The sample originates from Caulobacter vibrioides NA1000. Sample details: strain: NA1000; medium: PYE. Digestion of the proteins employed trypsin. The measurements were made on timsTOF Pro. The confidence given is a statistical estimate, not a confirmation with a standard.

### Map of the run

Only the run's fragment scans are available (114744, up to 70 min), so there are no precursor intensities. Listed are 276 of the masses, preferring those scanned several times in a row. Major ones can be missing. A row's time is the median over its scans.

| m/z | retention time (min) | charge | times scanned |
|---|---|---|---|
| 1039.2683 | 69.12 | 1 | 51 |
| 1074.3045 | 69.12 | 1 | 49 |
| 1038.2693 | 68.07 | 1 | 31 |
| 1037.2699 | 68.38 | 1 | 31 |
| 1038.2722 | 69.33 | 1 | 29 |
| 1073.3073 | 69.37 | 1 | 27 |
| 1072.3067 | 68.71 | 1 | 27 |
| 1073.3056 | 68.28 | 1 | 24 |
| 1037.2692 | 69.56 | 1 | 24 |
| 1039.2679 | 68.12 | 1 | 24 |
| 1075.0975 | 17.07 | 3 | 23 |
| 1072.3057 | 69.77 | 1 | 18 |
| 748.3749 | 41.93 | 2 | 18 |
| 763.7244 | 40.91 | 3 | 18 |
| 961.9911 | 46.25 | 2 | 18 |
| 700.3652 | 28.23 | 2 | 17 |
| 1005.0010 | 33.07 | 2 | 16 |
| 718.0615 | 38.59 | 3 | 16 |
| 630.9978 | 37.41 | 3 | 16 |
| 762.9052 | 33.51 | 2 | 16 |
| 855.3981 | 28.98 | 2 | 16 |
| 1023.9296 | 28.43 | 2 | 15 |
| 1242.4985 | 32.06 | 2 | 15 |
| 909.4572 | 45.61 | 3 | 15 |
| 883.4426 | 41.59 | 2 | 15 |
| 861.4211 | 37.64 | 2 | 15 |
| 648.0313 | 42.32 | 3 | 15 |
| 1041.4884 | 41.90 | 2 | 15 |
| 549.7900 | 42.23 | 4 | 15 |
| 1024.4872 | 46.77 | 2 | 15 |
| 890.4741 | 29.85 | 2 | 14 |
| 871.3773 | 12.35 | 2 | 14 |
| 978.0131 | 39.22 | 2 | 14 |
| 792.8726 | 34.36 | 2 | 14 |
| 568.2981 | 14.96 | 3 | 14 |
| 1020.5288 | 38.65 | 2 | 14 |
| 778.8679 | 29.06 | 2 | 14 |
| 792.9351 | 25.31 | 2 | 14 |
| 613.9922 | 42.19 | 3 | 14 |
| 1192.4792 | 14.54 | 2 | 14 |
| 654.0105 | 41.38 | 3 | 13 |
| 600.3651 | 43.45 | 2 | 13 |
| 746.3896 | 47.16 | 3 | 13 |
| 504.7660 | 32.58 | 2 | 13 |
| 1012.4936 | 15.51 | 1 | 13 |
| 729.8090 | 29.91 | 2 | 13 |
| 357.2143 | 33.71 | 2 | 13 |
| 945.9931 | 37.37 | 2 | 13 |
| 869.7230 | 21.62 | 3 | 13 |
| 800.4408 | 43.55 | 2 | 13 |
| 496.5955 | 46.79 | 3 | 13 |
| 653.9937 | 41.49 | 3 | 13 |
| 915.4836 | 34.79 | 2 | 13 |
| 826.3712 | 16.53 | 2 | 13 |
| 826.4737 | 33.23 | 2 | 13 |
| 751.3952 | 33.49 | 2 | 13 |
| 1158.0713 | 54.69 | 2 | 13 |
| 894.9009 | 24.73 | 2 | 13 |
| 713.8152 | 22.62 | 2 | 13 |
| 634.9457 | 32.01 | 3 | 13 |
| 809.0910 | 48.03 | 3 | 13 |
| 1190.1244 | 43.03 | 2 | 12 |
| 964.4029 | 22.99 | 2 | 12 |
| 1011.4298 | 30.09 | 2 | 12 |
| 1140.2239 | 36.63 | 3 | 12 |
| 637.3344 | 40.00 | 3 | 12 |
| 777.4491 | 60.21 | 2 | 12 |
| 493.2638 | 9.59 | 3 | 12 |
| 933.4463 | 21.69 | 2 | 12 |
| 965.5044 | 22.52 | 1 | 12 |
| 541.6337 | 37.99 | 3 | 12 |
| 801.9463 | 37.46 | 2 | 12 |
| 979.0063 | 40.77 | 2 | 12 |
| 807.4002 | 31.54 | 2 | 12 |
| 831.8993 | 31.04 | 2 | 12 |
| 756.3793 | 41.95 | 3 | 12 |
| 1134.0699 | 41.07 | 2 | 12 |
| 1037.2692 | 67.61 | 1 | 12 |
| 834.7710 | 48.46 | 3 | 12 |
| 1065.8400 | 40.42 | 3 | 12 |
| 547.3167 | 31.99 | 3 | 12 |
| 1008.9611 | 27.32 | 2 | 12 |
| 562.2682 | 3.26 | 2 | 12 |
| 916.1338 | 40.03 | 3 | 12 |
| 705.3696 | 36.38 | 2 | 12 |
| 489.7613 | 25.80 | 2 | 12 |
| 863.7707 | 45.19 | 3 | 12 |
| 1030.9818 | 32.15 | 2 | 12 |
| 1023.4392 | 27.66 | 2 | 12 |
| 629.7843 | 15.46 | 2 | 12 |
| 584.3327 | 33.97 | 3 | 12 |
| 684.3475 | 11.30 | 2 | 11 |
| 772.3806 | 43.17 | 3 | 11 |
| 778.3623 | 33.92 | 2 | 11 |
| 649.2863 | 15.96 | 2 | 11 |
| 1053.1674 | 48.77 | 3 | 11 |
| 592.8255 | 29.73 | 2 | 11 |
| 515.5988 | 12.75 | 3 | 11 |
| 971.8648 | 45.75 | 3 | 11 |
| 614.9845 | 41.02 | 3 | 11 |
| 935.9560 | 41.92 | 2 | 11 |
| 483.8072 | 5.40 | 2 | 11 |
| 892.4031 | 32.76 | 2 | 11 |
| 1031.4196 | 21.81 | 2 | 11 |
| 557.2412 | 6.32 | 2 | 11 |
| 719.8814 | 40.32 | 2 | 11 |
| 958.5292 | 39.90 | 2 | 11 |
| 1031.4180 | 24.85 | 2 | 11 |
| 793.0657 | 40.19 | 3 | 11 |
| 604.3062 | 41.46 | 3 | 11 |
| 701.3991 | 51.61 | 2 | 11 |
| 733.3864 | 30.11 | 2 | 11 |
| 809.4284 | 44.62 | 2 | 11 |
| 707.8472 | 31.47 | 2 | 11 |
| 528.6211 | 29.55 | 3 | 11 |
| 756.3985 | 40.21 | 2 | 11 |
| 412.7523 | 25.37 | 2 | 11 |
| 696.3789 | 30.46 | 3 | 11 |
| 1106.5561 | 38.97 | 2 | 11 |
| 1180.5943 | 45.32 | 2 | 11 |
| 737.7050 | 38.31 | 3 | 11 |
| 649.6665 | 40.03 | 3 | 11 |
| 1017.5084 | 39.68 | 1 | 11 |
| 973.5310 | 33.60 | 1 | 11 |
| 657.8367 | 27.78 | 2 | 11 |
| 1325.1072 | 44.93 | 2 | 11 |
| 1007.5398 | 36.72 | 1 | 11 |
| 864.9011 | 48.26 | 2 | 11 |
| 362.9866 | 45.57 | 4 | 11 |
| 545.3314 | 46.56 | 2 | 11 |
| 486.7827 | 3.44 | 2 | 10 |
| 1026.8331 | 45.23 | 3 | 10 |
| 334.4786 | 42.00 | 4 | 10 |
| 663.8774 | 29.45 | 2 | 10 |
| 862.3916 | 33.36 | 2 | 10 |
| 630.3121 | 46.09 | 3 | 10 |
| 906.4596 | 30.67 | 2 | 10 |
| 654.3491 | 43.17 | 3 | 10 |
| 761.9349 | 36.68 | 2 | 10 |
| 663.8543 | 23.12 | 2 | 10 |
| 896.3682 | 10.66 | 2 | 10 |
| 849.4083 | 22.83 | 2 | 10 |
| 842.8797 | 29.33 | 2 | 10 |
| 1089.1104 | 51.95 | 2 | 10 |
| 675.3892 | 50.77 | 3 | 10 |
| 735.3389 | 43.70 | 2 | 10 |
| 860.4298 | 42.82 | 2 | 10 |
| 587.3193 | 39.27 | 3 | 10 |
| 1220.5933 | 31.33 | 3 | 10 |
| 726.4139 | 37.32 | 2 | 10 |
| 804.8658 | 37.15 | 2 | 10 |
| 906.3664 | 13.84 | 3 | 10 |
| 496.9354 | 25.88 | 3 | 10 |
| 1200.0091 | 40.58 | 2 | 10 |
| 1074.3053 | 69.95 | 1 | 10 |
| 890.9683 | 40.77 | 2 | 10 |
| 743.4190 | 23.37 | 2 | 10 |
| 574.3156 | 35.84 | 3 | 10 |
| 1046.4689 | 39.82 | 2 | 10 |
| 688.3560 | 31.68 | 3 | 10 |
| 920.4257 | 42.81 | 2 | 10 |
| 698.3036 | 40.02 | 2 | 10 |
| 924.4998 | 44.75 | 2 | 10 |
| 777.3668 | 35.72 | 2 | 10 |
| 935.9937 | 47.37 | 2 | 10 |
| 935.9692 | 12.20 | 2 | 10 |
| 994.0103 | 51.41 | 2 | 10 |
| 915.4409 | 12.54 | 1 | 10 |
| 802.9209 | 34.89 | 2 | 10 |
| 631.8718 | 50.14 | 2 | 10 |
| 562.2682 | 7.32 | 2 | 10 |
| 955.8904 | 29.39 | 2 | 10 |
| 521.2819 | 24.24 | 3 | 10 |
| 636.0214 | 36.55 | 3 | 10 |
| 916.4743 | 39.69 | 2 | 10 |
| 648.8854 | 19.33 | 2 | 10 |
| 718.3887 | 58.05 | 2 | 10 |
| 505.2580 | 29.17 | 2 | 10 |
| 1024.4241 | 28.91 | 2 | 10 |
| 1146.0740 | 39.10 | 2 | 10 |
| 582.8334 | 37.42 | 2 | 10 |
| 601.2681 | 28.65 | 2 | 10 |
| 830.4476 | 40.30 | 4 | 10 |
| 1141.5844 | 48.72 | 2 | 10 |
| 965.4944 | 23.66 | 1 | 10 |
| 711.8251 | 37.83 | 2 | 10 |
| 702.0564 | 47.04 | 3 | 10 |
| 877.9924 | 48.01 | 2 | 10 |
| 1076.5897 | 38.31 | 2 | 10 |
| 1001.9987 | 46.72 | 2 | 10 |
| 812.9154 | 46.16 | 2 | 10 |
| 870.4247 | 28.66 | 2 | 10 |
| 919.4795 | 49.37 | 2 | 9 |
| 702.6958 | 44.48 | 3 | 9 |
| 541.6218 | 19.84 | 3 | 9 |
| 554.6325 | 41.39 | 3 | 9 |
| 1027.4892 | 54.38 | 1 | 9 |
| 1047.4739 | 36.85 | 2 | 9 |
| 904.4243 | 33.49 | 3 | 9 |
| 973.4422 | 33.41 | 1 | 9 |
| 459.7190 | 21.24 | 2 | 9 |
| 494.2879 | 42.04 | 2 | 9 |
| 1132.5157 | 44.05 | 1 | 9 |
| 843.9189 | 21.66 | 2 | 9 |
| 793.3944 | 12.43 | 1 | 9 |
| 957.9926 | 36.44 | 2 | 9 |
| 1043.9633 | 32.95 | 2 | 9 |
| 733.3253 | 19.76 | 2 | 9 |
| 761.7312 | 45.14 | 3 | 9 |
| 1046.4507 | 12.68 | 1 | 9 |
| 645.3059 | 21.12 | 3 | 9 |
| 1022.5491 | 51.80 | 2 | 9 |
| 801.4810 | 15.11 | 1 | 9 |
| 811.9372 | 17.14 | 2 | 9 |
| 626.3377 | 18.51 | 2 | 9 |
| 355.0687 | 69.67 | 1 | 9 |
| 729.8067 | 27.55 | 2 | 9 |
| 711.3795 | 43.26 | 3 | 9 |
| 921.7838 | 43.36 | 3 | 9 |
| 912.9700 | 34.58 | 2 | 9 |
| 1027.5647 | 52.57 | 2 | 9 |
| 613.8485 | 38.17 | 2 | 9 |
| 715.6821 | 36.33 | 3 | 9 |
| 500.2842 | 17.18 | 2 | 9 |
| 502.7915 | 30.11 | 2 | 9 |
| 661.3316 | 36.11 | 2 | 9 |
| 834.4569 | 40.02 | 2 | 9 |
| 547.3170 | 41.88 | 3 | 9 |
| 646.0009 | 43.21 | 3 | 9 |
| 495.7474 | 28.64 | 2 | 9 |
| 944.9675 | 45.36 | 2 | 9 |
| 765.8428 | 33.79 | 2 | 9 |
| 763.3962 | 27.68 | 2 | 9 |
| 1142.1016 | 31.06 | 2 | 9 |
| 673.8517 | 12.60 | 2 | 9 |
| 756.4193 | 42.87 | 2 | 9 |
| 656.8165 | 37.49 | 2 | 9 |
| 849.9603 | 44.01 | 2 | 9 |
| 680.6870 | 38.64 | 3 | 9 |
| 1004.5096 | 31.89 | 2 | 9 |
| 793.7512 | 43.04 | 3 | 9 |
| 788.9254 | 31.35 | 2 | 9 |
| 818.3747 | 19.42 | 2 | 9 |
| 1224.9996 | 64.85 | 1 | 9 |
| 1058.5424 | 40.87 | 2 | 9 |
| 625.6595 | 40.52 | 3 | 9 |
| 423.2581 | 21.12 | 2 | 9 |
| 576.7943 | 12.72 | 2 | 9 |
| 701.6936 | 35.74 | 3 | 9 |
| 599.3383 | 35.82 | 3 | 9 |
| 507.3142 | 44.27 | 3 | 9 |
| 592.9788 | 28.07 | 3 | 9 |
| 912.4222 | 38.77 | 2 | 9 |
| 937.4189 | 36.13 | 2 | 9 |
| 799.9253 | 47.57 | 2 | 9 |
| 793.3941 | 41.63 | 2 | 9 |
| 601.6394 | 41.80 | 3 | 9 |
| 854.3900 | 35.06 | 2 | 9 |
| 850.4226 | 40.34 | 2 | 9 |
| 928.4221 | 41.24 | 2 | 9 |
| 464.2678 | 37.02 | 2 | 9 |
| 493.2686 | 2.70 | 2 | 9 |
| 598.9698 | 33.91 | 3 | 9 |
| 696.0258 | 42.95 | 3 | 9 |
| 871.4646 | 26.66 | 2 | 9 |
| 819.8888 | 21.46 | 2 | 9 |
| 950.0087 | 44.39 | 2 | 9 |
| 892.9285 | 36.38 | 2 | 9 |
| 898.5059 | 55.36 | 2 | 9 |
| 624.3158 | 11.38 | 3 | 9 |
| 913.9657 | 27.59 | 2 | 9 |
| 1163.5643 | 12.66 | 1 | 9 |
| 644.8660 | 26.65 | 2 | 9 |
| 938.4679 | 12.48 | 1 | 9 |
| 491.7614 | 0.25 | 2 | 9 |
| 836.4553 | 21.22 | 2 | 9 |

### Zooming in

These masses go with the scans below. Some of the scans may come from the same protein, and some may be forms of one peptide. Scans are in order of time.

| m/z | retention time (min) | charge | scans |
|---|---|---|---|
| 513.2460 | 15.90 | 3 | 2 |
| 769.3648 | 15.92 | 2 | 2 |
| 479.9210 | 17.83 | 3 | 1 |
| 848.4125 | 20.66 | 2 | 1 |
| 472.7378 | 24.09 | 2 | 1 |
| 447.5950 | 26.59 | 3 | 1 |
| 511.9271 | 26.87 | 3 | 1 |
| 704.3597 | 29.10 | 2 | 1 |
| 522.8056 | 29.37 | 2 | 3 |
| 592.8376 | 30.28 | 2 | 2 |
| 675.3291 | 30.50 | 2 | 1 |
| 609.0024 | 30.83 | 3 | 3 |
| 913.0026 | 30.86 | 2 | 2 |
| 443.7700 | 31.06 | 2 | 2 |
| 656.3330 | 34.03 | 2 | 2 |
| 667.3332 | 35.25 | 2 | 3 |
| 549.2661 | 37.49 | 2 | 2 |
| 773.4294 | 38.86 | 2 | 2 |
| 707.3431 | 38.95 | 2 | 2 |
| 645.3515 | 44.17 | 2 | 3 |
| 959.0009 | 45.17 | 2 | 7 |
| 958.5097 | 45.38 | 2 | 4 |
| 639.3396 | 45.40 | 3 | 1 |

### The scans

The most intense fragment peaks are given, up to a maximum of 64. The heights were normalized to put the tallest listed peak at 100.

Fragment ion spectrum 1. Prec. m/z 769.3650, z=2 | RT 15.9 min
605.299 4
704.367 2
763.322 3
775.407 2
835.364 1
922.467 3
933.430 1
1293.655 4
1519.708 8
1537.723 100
ID: EDQDKFAVTSQNR (0.90)
Protein: Acetyl-CoA acetyltransferase (CCNA_00544, A0A0H3C5Q0)
Marked peaks:
| m/z | ion |
|---|---|
| 605.299 | y5 |
| 704.367 | y6 |
| 775.407 | y7 |
| 922.467 | y8 |
| 1293.655 | y11 |
| 763.322 | b6 |
| 933.430 | b8 |
| 1537.723 | prec |

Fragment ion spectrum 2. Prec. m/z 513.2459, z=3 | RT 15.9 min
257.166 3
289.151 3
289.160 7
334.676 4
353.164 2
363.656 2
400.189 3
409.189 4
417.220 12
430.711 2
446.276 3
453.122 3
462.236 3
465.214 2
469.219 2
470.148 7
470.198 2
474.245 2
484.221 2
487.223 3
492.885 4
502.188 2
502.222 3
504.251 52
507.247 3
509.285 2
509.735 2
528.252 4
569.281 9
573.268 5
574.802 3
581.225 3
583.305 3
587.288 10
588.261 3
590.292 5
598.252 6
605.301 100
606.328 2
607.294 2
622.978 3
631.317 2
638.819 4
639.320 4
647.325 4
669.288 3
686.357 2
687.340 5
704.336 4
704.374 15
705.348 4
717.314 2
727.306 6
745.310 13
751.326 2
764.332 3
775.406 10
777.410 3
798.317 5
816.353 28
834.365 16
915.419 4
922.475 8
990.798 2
The same neutral mass as scan 1, at another charge and at about the same time. Recurring here: that scan's y5, y6, y7 and y8.
ID: EDQDKFAVTSQNR (0.99)
Protein: Acetyl-CoA acetyltransferase (CCNA_00544, A0A0H3C5Q0)
Marked peaks:
| m/z | ion |
|---|---|
| 289.160 | y2 |
| 417.220 | y3 |
| 504.251 | y4 |
| 605.301 | y5 |
| 704.374 | y6 |
| 775.406 | y7 |
| 922.475 | y8 |
| 583.305 | y10++ |
| 647.325 | y11++ |
| 834.365 | b7 |
| 400.189 | y3-NH3 |
| 487.223 | y4-NH3 |
| 587.288 | y5-H2O |
| 686.357 | y6-H2O |
| 687.340 | y6-NH3 |
| 638.819 | y11-NH3++ |
| 470.148 | b4-H2O |
| 598.252 | b5-H2O |
| 745.310 | b6-H2O |
| 816.353 | b7-H2O |
| 915.419 | b8-H2O |
| 507.247 | prec-H2O+++ |
| 446.276 | KFAV internal |
| 462.236 | DKFA internal |
| 639.320 | y11-NH3++ M+1 |

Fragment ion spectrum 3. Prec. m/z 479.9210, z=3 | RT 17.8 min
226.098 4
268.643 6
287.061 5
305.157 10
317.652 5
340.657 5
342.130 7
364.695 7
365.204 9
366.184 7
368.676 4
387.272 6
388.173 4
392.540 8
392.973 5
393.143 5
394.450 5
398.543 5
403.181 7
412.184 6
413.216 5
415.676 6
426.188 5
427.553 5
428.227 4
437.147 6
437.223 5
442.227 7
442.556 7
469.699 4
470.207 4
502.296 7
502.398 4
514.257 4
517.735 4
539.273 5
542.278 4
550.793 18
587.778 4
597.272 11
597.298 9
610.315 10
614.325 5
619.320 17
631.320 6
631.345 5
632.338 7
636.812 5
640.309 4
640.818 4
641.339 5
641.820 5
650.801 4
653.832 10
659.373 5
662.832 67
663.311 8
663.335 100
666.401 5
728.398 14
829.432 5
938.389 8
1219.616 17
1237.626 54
ID: ISHRDTPEDLVR (0.99)
Protein: Formyltetrahydrofolate deformylase (purU, A0A0H3CE68)
Marked peaks:
| m/z | ion |
|---|---|
| 387.272 | y3 |
| 502.296 | y4 |
| 631.345 | y5 |
| 728.398 | y6 |
| 364.695 | y6++ |
| 829.432 | y7 |
| 550.793 | y9++ |
| 1237.626 | y10 |
| 619.320 | y10++ |
| 413.216 | y10+++ |
| 662.832 | y11++ |
| 442.227 | y11+++ |
| 305.157 | b5++ |
| 614.325 | y5-NH3 |
| 542.278 | y9-NH3++ |
| 1219.616 | y10-H2O |
| 610.315 | y10-H2O++ |
| 653.832 | y11-H2O++ |
| 517.735 | b9-NH3++ |
| 342.130 | PED internal |
| 663.335 | y11++ M+1 |

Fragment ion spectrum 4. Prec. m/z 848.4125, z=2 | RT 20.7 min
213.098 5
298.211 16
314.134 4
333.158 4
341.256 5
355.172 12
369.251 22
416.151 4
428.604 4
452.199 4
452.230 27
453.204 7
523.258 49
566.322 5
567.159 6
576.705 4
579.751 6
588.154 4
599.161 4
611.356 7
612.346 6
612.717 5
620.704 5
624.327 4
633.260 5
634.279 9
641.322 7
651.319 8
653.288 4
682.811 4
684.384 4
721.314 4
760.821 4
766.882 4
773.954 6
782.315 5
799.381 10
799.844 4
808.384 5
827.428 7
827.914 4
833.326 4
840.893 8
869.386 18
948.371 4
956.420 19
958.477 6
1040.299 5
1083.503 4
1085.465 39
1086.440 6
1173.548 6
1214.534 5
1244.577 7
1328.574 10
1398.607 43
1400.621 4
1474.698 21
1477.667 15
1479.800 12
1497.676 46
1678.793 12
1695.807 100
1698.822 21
ID: VVVAGGQESMSQAPHAQ (0.99)
Protein: Acetyl-CoA acetyltransferase (CCNA_00544, A0A0H3C5Q0)
Marked peaks:
| m/z | ion |
|---|---|
| 355.172 | y3 |
| 452.230 | y4 |
| 523.258 | y5 |
| 651.319 | y6 |
| 869.386 | y8 |
| 956.420 | y9 |
| 1085.465 | y10 |
| 1398.607 | y14 |
| 1497.676 | y15 |
| 298.211 | b3 |
| 369.251 | b4 |
| 611.356 | b7 |
| 827.428 | b9 |
| 958.477 | b10 |
| 1173.548 | b12 |
| 1244.577 | b13 |
| 721.314 | y7-NH3 |
| 341.256 | a4 |
| 1695.807 | prec |

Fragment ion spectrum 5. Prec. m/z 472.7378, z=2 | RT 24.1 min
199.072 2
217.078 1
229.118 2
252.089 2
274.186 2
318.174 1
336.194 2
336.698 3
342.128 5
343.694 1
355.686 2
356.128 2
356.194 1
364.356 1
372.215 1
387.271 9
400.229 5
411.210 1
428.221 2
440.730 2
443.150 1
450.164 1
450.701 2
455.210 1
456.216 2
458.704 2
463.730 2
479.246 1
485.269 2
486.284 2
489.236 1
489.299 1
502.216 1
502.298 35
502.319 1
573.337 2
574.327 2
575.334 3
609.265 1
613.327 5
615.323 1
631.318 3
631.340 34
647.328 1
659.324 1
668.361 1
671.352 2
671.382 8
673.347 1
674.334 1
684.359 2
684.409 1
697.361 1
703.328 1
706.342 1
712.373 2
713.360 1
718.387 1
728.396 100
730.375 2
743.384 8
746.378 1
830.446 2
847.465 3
Compared with scan 3, the neutral mass is about 493.28 Da lighter. Shared peaks include scan 3's y3, y4, y5 and y6.
ID: DTPEDLVR (0.99)
Protein: Formyltetrahydrofolate deformylase (purU, A0A0H3CE68)
Marked peaks:
| m/z | ion |
|---|---|
| 274.186 | y2 |
| 387.271 | y3 |
| 502.298 | y4 |
| 631.340 | y5 |
| 728.396 | y6 |
| 217.078 | b2 |
| 485.269 | y4-NH3 |
| 613.327 | y5-H2O |
| 199.072 | b2-H2O |
| 463.730 | prec-H2O++ |
| 229.118 | DL internal |
| 342.128 | PED internal |
| 455.210 | PEDL internal |

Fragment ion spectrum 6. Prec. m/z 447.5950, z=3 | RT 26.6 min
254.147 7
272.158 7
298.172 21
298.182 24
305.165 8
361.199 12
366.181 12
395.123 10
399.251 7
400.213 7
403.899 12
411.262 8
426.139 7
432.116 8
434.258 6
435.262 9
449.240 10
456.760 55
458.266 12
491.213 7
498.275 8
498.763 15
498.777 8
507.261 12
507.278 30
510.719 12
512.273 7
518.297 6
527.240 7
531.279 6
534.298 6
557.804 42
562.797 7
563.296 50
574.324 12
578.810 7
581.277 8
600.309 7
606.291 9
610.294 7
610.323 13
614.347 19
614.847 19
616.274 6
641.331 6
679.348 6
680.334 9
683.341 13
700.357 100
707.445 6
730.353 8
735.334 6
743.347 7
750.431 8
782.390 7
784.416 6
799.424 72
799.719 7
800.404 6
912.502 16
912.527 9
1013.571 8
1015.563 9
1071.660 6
ID: ILTTLVHEMKR (0.99)
Protein: Acetyl-CoA acetyltransferase (CCNA_00544, A0A0H3C5Q0)
Marked peaks:
| m/z | ion |
|---|---|
| 434.258 | y3 |
| 563.296 | y4 |
| 700.357 | y5 |
| 799.424 | y6 |
| 400.213 | y6++ |
| 912.502 | y7 |
| 456.760 | y7++ |
| 1013.571 | y8 |
| 507.278 | y8++ |
| 557.804 | y9++ |
| 614.347 | y10++ |
| 683.341 | y5-NH3 |
| 782.390 | y6-NH3 |
| 498.275 | y8-H2O++ |
| 498.763 | y8-NH3++ |
| 411.262 | b4-H2O |
| 498.777 | y8-H2O++ M+1 |
| 614.847 | y10++ M+1 |

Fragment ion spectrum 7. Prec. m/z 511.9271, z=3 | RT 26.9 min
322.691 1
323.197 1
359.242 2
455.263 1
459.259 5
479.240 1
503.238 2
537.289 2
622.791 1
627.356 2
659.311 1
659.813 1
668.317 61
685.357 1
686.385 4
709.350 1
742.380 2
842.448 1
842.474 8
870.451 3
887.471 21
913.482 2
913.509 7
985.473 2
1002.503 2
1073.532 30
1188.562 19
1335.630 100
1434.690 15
ID: VVFDADGADREALR (0.99)
Protein: Formyltetrahydrofolate deformylase (purU, A0A0H3CE68)
Marked peaks:
| m/z | ion |
|---|---|
| 359.242 | y3 |
| 887.471 | y8 |
| 1002.503 | y9 |
| 1073.532 | y10 |
| 1188.562 | y11 |
| 1335.630 | y12 |
| 668.317 | y12++ |
| 1434.690 | y13 |
| 627.356 | y5-NH3 |
| 742.380 | y6-NH3 |
| 870.451 | y8-NH3 |
| 985.473 | y9-NH3 |
| 659.311 | y12-H2O++ |
| 659.813 | y12-NH3++ |

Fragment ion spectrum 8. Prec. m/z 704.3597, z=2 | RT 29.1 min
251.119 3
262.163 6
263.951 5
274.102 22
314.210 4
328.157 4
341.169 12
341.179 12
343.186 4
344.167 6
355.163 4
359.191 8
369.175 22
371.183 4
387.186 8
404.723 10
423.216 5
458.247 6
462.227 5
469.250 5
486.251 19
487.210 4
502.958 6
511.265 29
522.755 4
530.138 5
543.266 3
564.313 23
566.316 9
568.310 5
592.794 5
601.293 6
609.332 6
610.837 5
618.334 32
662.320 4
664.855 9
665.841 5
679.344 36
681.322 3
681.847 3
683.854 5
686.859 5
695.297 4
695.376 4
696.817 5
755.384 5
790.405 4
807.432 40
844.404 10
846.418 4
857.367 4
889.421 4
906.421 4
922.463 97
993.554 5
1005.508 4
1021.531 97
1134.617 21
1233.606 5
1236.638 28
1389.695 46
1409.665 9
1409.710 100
ID: GDTIVDKDEFIR (0.99)
Protein: Acetyl-CoA acetyltransferase (CCNA_00544, A0A0H3C5Q0)
Marked peaks:
| m/z | ion |
|---|---|
| 564.313 | y4 |
| 679.344 | y5 |
| 807.432 | y6 |
| 922.463 | y7 |
| 1021.531 | y8 |
| 511.265 | y8++ |
| 1134.617 | y9 |
| 618.334 | y10++ |
| 274.102 | b3 |
| 387.186 | b4 |
| 486.251 | b5 |
| 601.293 | b6 |
| 844.404 | b8 |
| 1233.606 | b11 |
| 662.320 | y5-NH3 |
| 790.405 | y6-NH3 |
| 609.332 | y10-H2O++ |
| 369.175 | b4-H2O |
| 359.191 | a4 |
| 314.210 | TIV internal |

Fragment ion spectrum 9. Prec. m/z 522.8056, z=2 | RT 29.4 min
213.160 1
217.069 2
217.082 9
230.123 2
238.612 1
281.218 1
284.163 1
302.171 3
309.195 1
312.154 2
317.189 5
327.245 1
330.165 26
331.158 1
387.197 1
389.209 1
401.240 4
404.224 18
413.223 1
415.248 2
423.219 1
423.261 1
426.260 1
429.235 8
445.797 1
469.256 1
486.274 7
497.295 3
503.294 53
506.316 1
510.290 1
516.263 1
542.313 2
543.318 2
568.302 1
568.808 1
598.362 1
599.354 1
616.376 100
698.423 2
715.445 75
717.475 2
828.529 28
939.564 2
ID: SEIVIVSAAR (0.99)
Protein: Acetyl-CoA acetyltransferase (CCNA_00544, A0A0H3C5Q0)
Marked peaks:
| m/z | ion |
|---|---|
| 317.189 | y3 |
| 404.224 | y4 |
| 503.294 | y5 |
| 616.376 | y6 |
| 715.445 | y7 |
| 828.529 | y8 |
| 217.082 | b2 |
| 330.165 | b3 |
| 429.235 | b4 |
| 542.313 | b5 |
| 387.197 | y4-NH3 |
| 598.362 | y6-H2O |
| 599.354 | y6-NH3 |
| 698.423 | y7-NH3 |
| 939.564 | y9-H2O |
| 312.154 | b3-H2O |
| 302.171 | a3 |
| 401.240 | a4 |
| 213.160 | IV internal |

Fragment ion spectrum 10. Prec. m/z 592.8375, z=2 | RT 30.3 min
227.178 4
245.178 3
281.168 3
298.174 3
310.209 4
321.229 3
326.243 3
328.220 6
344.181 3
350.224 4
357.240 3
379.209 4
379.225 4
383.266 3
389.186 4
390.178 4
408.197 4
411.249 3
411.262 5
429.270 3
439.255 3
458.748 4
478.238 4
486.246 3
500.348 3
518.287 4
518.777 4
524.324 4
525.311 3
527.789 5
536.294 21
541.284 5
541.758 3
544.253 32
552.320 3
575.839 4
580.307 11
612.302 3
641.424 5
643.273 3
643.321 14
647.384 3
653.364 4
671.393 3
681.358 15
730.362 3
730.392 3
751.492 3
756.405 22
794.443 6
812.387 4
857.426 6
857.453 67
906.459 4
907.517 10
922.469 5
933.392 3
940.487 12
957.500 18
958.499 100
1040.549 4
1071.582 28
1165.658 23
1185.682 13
Against scan 6, the neutral mass is about 156.10 Da lighter. Shifted by that mass, divided by the ion's charge: scan 6's y5 to 544.253 (y4 here), y6 to 643.321 (y5 here), y7 to 756.405 (y6 here), y8 to 857.453 (y7 here), y10++ to 536.294 (y9++ here).
ID: ILTTLVHEMK (0.99)
Protein: Acetyl-CoA acetyltransferase (CCNA_00544, A0A0H3C5Q0)
Marked peaks:
| m/z | ion |
|---|---|
| 544.253 | y4 |
| 643.321 | y5 |
| 756.405 | y6 |
| 857.453 | y7 |
| 958.499 | y8 |
| 1071.582 | y9 |
| 536.294 | y9++ |
| 328.220 | b3 |
| 429.270 | b4 |
| 641.424 | b6 |
| 907.517 | b8 |
| 389.186 | y3-H2O |
| 940.487 | y8-H2O |
| 310.209 | b3-H2O |
| 411.262 | b4-H2O |

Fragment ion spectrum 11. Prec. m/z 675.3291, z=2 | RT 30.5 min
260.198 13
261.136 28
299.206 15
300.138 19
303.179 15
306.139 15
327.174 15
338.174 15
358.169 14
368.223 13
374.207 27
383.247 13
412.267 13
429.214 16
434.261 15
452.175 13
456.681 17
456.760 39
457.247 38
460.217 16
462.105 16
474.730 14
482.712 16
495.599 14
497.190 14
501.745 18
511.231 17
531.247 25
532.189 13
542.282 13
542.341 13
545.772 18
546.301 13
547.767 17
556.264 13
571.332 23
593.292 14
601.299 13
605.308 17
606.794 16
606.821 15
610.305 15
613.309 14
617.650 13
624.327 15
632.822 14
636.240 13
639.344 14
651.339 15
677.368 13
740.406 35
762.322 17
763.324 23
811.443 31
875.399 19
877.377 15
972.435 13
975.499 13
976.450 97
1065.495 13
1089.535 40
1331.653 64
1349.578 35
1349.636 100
ID: M[+15.9949]ILTLSC[+57.0215]PDQR (0.99)
Protein: Formyltetrahydrofolate deformylase (purU, A0A0H3CE68)
Marked peaks:
| m/z | ion |
|---|---|
| 303.179 | y2 |
| 762.322 | y6 |
| 875.399 | y7 |
| 976.450 | y8 |
| 1089.535 | y9 |
| 374.207 | b3 |
| 593.292 | y10-NH3++ |
| 457.247 | b4-H2O |

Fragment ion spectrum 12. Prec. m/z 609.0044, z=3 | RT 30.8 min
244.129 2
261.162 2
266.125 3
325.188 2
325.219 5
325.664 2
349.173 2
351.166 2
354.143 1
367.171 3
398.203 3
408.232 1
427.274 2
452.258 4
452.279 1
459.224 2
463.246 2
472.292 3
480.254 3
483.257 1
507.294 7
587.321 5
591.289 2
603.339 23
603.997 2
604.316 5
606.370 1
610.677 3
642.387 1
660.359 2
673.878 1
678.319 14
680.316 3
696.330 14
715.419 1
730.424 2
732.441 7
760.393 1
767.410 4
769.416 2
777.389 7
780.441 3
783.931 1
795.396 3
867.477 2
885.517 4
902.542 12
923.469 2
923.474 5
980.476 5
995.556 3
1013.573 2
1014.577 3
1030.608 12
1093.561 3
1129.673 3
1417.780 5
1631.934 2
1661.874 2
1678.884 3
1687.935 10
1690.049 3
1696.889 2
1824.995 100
ID: HGATIESVQGLKPVFNK (0.99)
Protein: Acetyl-CoA acetyltransferase (CCNA_00544, A0A0H3C5Q0)
Marked peaks:
| m/z | ion |
|---|---|
| 507.294 | y4 |
| 732.441 | y6 |
| 902.542 | y8 |
| 1030.608 | y9 |
| 1129.673 | y10 |
| 780.441 | y14++ |
| 1687.935 | y16 |
| 266.125 | b3 |
| 367.171 | b4 |
| 480.254 | b5 |
| 696.330 | b7 |
| 795.396 | b8 |
| 398.203 | b8++ |
| 923.469 | b9 |
| 980.476 | b10 |
| 1093.561 | b11 |
| 1417.780 | b14 |
| 1678.884 | b16 |
| 244.129 | y2-NH3 |
| 587.321 | y5-NH3 |
| 715.419 | y6-NH3 |
| 885.517 | y8-NH3 |
| 1013.573 | y9-NH3 |
| 591.289 | b6-H2O |
| 678.319 | b7-H2O |
| 777.389 | b8-H2O |
| 1661.874 | b16-NH3 |
| 452.258 | a5 |
| 1824.995 | prec |
| 472.292 | KPVF internal |

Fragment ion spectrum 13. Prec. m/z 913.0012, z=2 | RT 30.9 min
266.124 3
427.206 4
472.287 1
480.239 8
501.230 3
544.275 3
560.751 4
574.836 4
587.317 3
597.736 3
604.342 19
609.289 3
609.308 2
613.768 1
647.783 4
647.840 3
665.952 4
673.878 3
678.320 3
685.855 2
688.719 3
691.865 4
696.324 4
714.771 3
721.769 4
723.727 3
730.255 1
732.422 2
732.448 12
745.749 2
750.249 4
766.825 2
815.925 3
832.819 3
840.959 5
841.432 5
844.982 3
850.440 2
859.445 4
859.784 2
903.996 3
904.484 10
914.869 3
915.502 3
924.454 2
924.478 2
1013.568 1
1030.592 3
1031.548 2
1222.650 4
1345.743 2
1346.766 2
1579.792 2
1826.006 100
Same neutral mass as scan 12, in a different charge state and at about the same time. Shared peaks include scan 12's b3, b7, y6 and y9.
ID: HGATIESVQGLKPVFNK (0.90)
Protein: Acetyl-CoA acetyltransferase (CCNA_00544, A0A0H3C5Q0)
Marked peaks:
| m/z | ion |
|---|---|
| 604.342 | y5 |
| 732.448 | y6 |
| 1030.592 | y9 |
| 1345.743 | y12 |
| 266.124 | b3 |
| 609.308 | b6 |
| 696.324 | b7 |
| 587.317 | y5-NH3 |
| 1013.568 | y9-NH3 |
| 678.320 | b7-H2O |
| 903.996 | prec-H2O++ |
| 904.484 | prec-NH3++ |
| 472.287 | KPVF internal |

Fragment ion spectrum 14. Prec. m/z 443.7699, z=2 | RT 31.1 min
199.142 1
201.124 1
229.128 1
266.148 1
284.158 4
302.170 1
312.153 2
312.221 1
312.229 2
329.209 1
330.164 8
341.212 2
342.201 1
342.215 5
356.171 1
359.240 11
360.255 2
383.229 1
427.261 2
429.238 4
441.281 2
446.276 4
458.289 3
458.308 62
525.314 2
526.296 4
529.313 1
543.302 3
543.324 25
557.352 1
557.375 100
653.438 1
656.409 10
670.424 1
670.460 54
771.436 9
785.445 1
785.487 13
ID: TDIVVLAR (0.99)
Protein: Formyltetrahydrofolate deformylase (purU, A0A0H3CE68)
Marked peaks:
| m/z | ion |
|---|---|
| 359.240 | y3 |
| 458.308 | y4 |
| 557.375 | y5 |
| 670.460 | y6 |
| 785.487 | y7 |
| 330.164 | b3 |
| 429.238 | b4 |
| 229.128 | y2-NH3 |
| 342.215 | y3-NH3 |
| 441.281 | y4-NH3 |
| 653.438 | y6-NH3 |
| 312.153 | b3-H2O |
| 302.170 | a3 |
| 312.229 | IVV internal |
Likely also present: IDLPTAVR (2+, m/z 442.76): b3 342.201, y5 543.324, y6 656.409, y7 771.436

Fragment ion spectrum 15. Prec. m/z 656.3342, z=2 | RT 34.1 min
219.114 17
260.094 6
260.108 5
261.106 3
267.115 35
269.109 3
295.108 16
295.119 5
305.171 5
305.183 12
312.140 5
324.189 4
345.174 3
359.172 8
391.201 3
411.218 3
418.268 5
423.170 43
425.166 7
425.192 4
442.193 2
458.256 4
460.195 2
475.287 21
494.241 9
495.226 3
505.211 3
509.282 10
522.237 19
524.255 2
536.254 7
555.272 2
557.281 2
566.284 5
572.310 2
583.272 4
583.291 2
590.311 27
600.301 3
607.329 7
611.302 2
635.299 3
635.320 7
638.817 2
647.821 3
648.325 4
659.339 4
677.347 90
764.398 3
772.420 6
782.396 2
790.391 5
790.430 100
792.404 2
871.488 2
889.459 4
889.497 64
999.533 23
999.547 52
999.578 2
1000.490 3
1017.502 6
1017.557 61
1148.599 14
ID: YMQVLSDGLSAK (0.99)
Protein: Formyltetrahydrofolate deformylase (purU, A0A0H3CE68)
Marked peaks:
| m/z | ion |
|---|---|
| 305.183 | y3 |
| 418.268 | y4 |
| 475.287 | y5 |
| 590.311 | y6 |
| 677.347 | y7 |
| 790.430 | y8 |
| 889.497 | y9 |
| 1017.557 | y10 |
| 509.282 | y10++ |
| 1148.599 | y11 |
| 295.108 | b2 |
| 423.170 | b3 |
| 522.237 | b4 |
| 635.320 | b5 |
| 458.256 | y5-NH3 |
| 659.339 | y7-H2O |
| 772.420 | y8-H2O |
| 871.488 | y9-H2O |
| 999.547 | y10-H2O |
| 566.284 | y11-NH3++ |
| 505.211 | b4-NH3 |
| 267.115 | a2 |
| 494.241 | a4 |
| 607.329 | a5 |
| 647.821 | prec-NH3++ |
| 260.108 | MQ internal |
| 359.172 | MQV internal |
| 648.325 | prec-NH3++ M+1 |

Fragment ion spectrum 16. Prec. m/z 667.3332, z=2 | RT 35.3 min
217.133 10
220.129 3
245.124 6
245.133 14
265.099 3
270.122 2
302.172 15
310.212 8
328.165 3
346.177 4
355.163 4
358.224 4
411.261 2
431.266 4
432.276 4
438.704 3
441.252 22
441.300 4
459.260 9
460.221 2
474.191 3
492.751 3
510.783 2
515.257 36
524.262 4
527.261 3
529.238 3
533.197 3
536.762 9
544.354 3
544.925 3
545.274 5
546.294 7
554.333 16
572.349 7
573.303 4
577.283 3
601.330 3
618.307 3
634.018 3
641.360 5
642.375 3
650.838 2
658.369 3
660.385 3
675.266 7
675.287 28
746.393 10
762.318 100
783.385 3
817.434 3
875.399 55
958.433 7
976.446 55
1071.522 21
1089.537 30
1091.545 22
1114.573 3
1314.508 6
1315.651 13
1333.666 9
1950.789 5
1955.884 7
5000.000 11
Compared with scan 11, this peptide measures about 15.99 Da lighter. Shared peaks include that scan's y6, y7, y8 and y9.
ID: MILTLSC[+57.0215]PDQR (0.99)
Protein: Formyltetrahydrofolate deformylase (purU, A0A0H3CE68)
Marked peaks:
| m/z | ion |
|---|---|
| 515.257 | y4 |
| 675.287 | y5 |
| 762.318 | y6 |
| 875.399 | y7 |
| 976.446 | y8 |
| 1089.537 | y9 |
| 545.274 | y9++ |
| 245.133 | b2 |
| 459.260 | b4 |
| 572.349 | b5 |
| 958.433 | y8-H2O |
| 1071.522 | y9-H2O |
| 536.762 | y9-NH3++ |
| 441.252 | b4-H2O |
| 554.333 | b5-H2O |
| 641.360 | b6-H2O |
| 217.133 | a2 |
| 431.266 | a4 |
| 544.354 | a5 |
| 1333.666 | prec |
| 302.172 | TLS internal |

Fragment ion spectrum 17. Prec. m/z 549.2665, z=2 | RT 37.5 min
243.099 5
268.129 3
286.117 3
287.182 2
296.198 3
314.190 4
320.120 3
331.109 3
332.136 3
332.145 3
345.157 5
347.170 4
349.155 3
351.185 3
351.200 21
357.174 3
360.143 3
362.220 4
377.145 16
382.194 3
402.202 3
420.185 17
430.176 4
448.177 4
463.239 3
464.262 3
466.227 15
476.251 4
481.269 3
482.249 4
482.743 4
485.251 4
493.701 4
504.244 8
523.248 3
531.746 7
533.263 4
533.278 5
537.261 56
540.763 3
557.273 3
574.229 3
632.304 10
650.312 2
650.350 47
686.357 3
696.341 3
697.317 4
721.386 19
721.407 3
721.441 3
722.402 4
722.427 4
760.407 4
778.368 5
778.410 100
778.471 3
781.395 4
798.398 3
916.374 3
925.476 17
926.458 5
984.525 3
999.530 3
ID: GDFGALADGFK (0.99)
Protein: Formyltetrahydrofolate deformylase (purU, A0A0H3CE68)
Marked peaks:
| m/z | ion |
|---|---|
| 351.200 | y3 |
| 466.227 | y4 |
| 537.261 | y5 |
| 650.350 | y6 |
| 721.386 | y7 |
| 778.410 | y8 |
| 925.476 | y9 |
| 463.239 | y9++ |
| 320.120 | b3 |
| 377.145 | b4 |
| 448.177 | b5 |
| 632.304 | b7 |
| 760.407 | y8-H2O |
| 430.176 | b5-H2O |
| 420.185 | a5 |
| 357.174 | LADG internal |

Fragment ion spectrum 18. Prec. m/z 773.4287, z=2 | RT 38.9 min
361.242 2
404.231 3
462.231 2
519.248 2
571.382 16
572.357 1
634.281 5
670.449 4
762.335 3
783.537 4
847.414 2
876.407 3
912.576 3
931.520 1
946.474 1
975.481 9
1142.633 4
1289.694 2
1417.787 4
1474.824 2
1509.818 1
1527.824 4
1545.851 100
ID: AGKFDDEIVPITIK (0.99)
Protein: Acetyl-CoA acetyltransferase (CCNA_00544, A0A0H3C5Q0)
Marked peaks:
| m/z | ion |
|---|---|
| 361.242 | y3 |
| 571.382 | y5 |
| 670.449 | y6 |
| 783.537 | y7 |
| 912.576 | y8 |
| 1142.633 | y10 |
| 1289.694 | y11 |
| 1417.787 | y12 |
| 1474.824 | y13 |
| 404.231 | b4 |
| 519.248 | b5 |
| 634.281 | b6 |
| 876.407 | b8 |
| 975.481 | b9 |
| 1545.851 | prec |

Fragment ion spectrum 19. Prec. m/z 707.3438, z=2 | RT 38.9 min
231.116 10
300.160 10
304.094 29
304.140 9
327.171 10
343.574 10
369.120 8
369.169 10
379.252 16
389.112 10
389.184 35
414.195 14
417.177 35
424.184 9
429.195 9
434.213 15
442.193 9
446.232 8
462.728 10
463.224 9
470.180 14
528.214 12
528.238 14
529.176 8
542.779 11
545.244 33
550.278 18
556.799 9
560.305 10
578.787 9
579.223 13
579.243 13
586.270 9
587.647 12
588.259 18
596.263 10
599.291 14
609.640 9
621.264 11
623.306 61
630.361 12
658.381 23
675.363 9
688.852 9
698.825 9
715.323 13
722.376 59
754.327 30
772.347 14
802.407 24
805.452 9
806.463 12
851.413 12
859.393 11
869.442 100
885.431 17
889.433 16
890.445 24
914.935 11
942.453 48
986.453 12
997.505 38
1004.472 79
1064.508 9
ID: MGDLQFVDTM[+15.9949]IK (0.90)
Protein: Acetyl-CoA acetyltransferase (CCNA_00544, A0A0H3C5Q0)
Marked peaks:
| m/z | ion |
|---|---|
| 623.306 | y5 |
| 722.376 | y6 |
| 869.442 | y7 |
| 997.505 | y8 |
| 304.094 | b3 |
| 417.177 | b4 |
| 545.244 | b5 |
| 528.214 | b5-NH3 |
| 389.184 | a4 |
| 698.825 | prec-NH3++ |
| 414.195 | GDLQ internal |

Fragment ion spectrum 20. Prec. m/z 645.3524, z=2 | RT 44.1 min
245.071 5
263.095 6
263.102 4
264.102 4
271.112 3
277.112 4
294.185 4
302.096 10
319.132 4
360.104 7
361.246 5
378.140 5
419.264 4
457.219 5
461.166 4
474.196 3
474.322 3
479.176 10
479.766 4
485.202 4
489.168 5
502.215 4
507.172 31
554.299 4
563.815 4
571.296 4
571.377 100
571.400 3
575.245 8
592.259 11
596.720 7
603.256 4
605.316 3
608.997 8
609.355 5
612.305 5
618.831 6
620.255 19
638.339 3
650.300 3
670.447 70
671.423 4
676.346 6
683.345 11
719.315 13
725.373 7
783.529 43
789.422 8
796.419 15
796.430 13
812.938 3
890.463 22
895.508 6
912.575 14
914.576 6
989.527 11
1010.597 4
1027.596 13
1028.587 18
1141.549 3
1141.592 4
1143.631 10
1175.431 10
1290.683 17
Compared with scan 18, this peptide measures about 256.15 Da lighter. Recurring here: that scan's y3, y5, y6, y7 and y8. Shifted by that mass: that scan's b5 to 263.102 (b2 here), b8 to 620.255 (b5 here), b9 to 719.315 (b6 here).
ID: FDDEIVPITIK (0.99)
Protein: Acetyl-CoA acetyltransferase (CCNA_00544, A0A0H3C5Q0)
Marked peaks:
| m/z | ion |
|---|---|
| 361.246 | y3 |
| 474.322 | y4 |
| 571.377 | y5 |
| 670.447 | y6 |
| 783.529 | y7 |
| 912.575 | y8 |
| 1027.596 | y9 |
| 263.102 | b2 |
| 507.172 | b4 |
| 620.255 | b5 |
| 719.315 | b6 |
| 489.168 | b4-H2O |
| 479.176 | a4 |
| 592.259 | a5 |
| 360.104 | DDE internal |
Likely also present: KPDGDVLAMNVIEEIHR (3+, m/z 646.00): y4 554.299, y5 683.345, b8 796.419, y6 796.430

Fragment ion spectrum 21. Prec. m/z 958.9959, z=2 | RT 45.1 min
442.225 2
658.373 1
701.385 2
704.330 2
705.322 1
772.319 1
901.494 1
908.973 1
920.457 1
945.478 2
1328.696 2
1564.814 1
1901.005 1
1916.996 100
ID: TPVGSFN[+0.9840]GALASLPASELGK (0.90)
Protein: Acetyl-CoA acetyltransferase (CCNA_00544, A0A0H3C5Q0)
Marked peaks:
| m/z | ion |
|---|---|
| 701.385 | y7 |
| 901.494 | y9 |
| 1328.696 | y14 |
| 442.225 | b5 |
| 704.330 | b7 |
| 945.478 | b10 |
| 1916.996 | prec |

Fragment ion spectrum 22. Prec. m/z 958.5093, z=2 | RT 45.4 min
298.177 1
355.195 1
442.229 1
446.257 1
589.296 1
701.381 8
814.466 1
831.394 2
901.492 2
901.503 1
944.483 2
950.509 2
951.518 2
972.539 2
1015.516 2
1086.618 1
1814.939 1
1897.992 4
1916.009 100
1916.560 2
Against scan 21, this peptide measures about 0.97 Da lighter. Shared peaks include that scan's b5, y7 and y9. Moved by the same mass: scan 21's b10 to 944.483.
ID: TPVGSFNGALASLPASELGK (0.99)
Protein: Acetyl-CoA acetyltransferase (CCNA_00544, A0A0H3C5Q0)
Marked peaks:
| m/z | ion |
|---|---|
| 446.257 | y4 |
| 701.381 | y7 |
| 814.466 | y8 |
| 901.503 | y9 |
| 972.539 | y10 |
| 1814.939 | y19 |
| 298.177 | b3 |
| 355.195 | b4 |
| 442.229 | b5 |
| 589.296 | b6 |
| 831.394 | b9 |
| 944.483 | b10 |
| 1015.516 | b11 |
| 1916.009 | prec |

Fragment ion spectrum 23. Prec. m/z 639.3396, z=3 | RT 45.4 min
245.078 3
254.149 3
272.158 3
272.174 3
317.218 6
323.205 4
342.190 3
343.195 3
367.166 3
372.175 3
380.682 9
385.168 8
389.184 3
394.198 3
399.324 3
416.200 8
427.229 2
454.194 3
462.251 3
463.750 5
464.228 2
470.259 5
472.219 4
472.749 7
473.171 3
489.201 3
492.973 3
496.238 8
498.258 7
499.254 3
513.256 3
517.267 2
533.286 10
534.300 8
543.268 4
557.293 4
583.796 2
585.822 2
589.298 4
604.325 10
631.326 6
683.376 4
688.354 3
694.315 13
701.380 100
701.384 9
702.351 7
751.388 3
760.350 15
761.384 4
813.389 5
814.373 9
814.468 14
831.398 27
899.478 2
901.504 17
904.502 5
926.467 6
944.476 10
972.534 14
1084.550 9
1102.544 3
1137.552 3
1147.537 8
The same neutral mass as scan 22, at another charge and at about the same time. Shared peaks include that scan's b6, b9, b10, y7, y8, y9 and y10.
ID: TPVGSFNGALASLPASELGK (0.99)
Protein: Acetyl-CoA acetyltransferase (CCNA_00544, A0A0H3C5Q0)
Marked peaks:
| m/z | ion |
|---|---|
| 317.218 | y3 |
| 533.286 | y5 |
| 604.325 | y6 |
| 701.384 | y7 |
| 814.468 | y8 |
| 901.504 | y9 |
| 972.534 | y10 |
| 589.298 | b6 |
| 760.350 | b8 |
| 831.398 | b9 |
| 944.476 | b10 |
| 1102.544 | b12 |
| 683.376 | y7-H2O |
| 342.190 | y7-H2O++ |
| 534.300 | y11-H2O++ |
| 899.478 | y19-NH3++ |
| 813.389 | b9-H2O |
| 814.373 | b9-NH3 |
| 926.467 | b10-H2O |
| 1084.550 | b12-H2O |
| 254.149 | PVG internal |
| 272.158 | LAS internal |
| 343.195 | ALAS internal |
| 385.168 | PASE internal |
| 498.258 | PASEL internal |

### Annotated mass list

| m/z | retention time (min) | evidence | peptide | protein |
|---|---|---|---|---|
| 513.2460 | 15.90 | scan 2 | EDQDKFAVTSQNR | Acetyl-CoA acetyltransferase (A0A0H3C5Q0) |
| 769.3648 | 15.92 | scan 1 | EDQDKFAVTSQNR | Acetyl-CoA acetyltransferase (A0A0H3C5Q0) |
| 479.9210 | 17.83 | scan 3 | ISHRDTPEDLVR | purU |
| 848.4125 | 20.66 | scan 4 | VVVAGGQESMSQAPHAQ | Acetyl-CoA acetyltransferase (A0A0H3C5Q0) |
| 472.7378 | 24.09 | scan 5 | DTPEDLVR | purU |
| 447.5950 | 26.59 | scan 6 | ILTTLVHEMKR | Acetyl-CoA acetyltransferase (A0A0H3C5Q0) |
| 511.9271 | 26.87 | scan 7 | VVFDADGADREALR | purU |
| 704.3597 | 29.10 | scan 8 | GDTIVDKDEFIR | Acetyl-CoA acetyltransferase (A0A0H3C5Q0) |
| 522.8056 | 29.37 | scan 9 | SEIVIVSAAR | Acetyl-CoA acetyltransferase (A0A0H3C5Q0) |
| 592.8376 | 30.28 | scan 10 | ILTTLVHEMK | Acetyl-CoA acetyltransferase (A0A0H3C5Q0) |
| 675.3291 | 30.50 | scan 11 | M[+15.9949]ILTLSC[+57.0215]PDQR | purU |
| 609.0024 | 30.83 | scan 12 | HGATIESVQGLKPVFNK | Acetyl-CoA acetyltransferase (A0A0H3C5Q0) |
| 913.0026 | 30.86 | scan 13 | HGATIESVQGLKPVFNK | Acetyl-CoA acetyltransferase (A0A0H3C5Q0) |
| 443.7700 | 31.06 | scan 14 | TDIVVLAR | purU |
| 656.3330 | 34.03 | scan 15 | YMQVLSDGLSAK | purU |
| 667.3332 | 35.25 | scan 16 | MILTLSC[+57.0215]PDQR | purU |
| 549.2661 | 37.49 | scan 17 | GDFGALADGFK | purU |
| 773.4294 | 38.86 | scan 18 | AGKFDDEIVPITIK | Acetyl-CoA acetyltransferase (A0A0H3C5Q0) |
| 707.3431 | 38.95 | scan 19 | MGDLQFVDTM[+15.9949]IK | Acetyl-CoA acetyltransferase (A0A0H3C5Q0) |
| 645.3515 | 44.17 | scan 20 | FDDEIVPITIK | Acetyl-CoA acetyltransferase (A0A0H3C5Q0) |
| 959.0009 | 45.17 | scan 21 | TPVGSFN[+0.9840]GALASLPASELGK | Acetyl-CoA acetyltransferase (A0A0H3C5Q0) |
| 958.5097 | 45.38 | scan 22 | TPVGSFNGALASLPASELGK | Acetyl-CoA acetyltransferase (A0A0H3C5Q0) |
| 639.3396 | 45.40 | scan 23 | TPVGSFNGALASLPASELGK | Acetyl-CoA acetyltransferase (A0A0H3C5Q0) |

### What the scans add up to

- Scans 1, 2, 4, 6, 8, 9, 10, 12, 13, 18, 19, 20, 21, 22 and 23: 11 peptides of Acetyl-CoA acetyltransferase (CCNA_00544, A0A0H3C5Q0). These scans cover residues 2-31, 109-125, 133-144, 172-184, 191-204, 208-236 and 356-366 of its 391 residues.
- Scans 3, 5, 7, 11, 14, 15, 16 and 17: 7 peptides of Formyltetrahydrofolate deformylase (purU, A0A0H3CE68). These scans cover residues 1-11, 46-70, 159-178 and 235-246 of its 280 residues.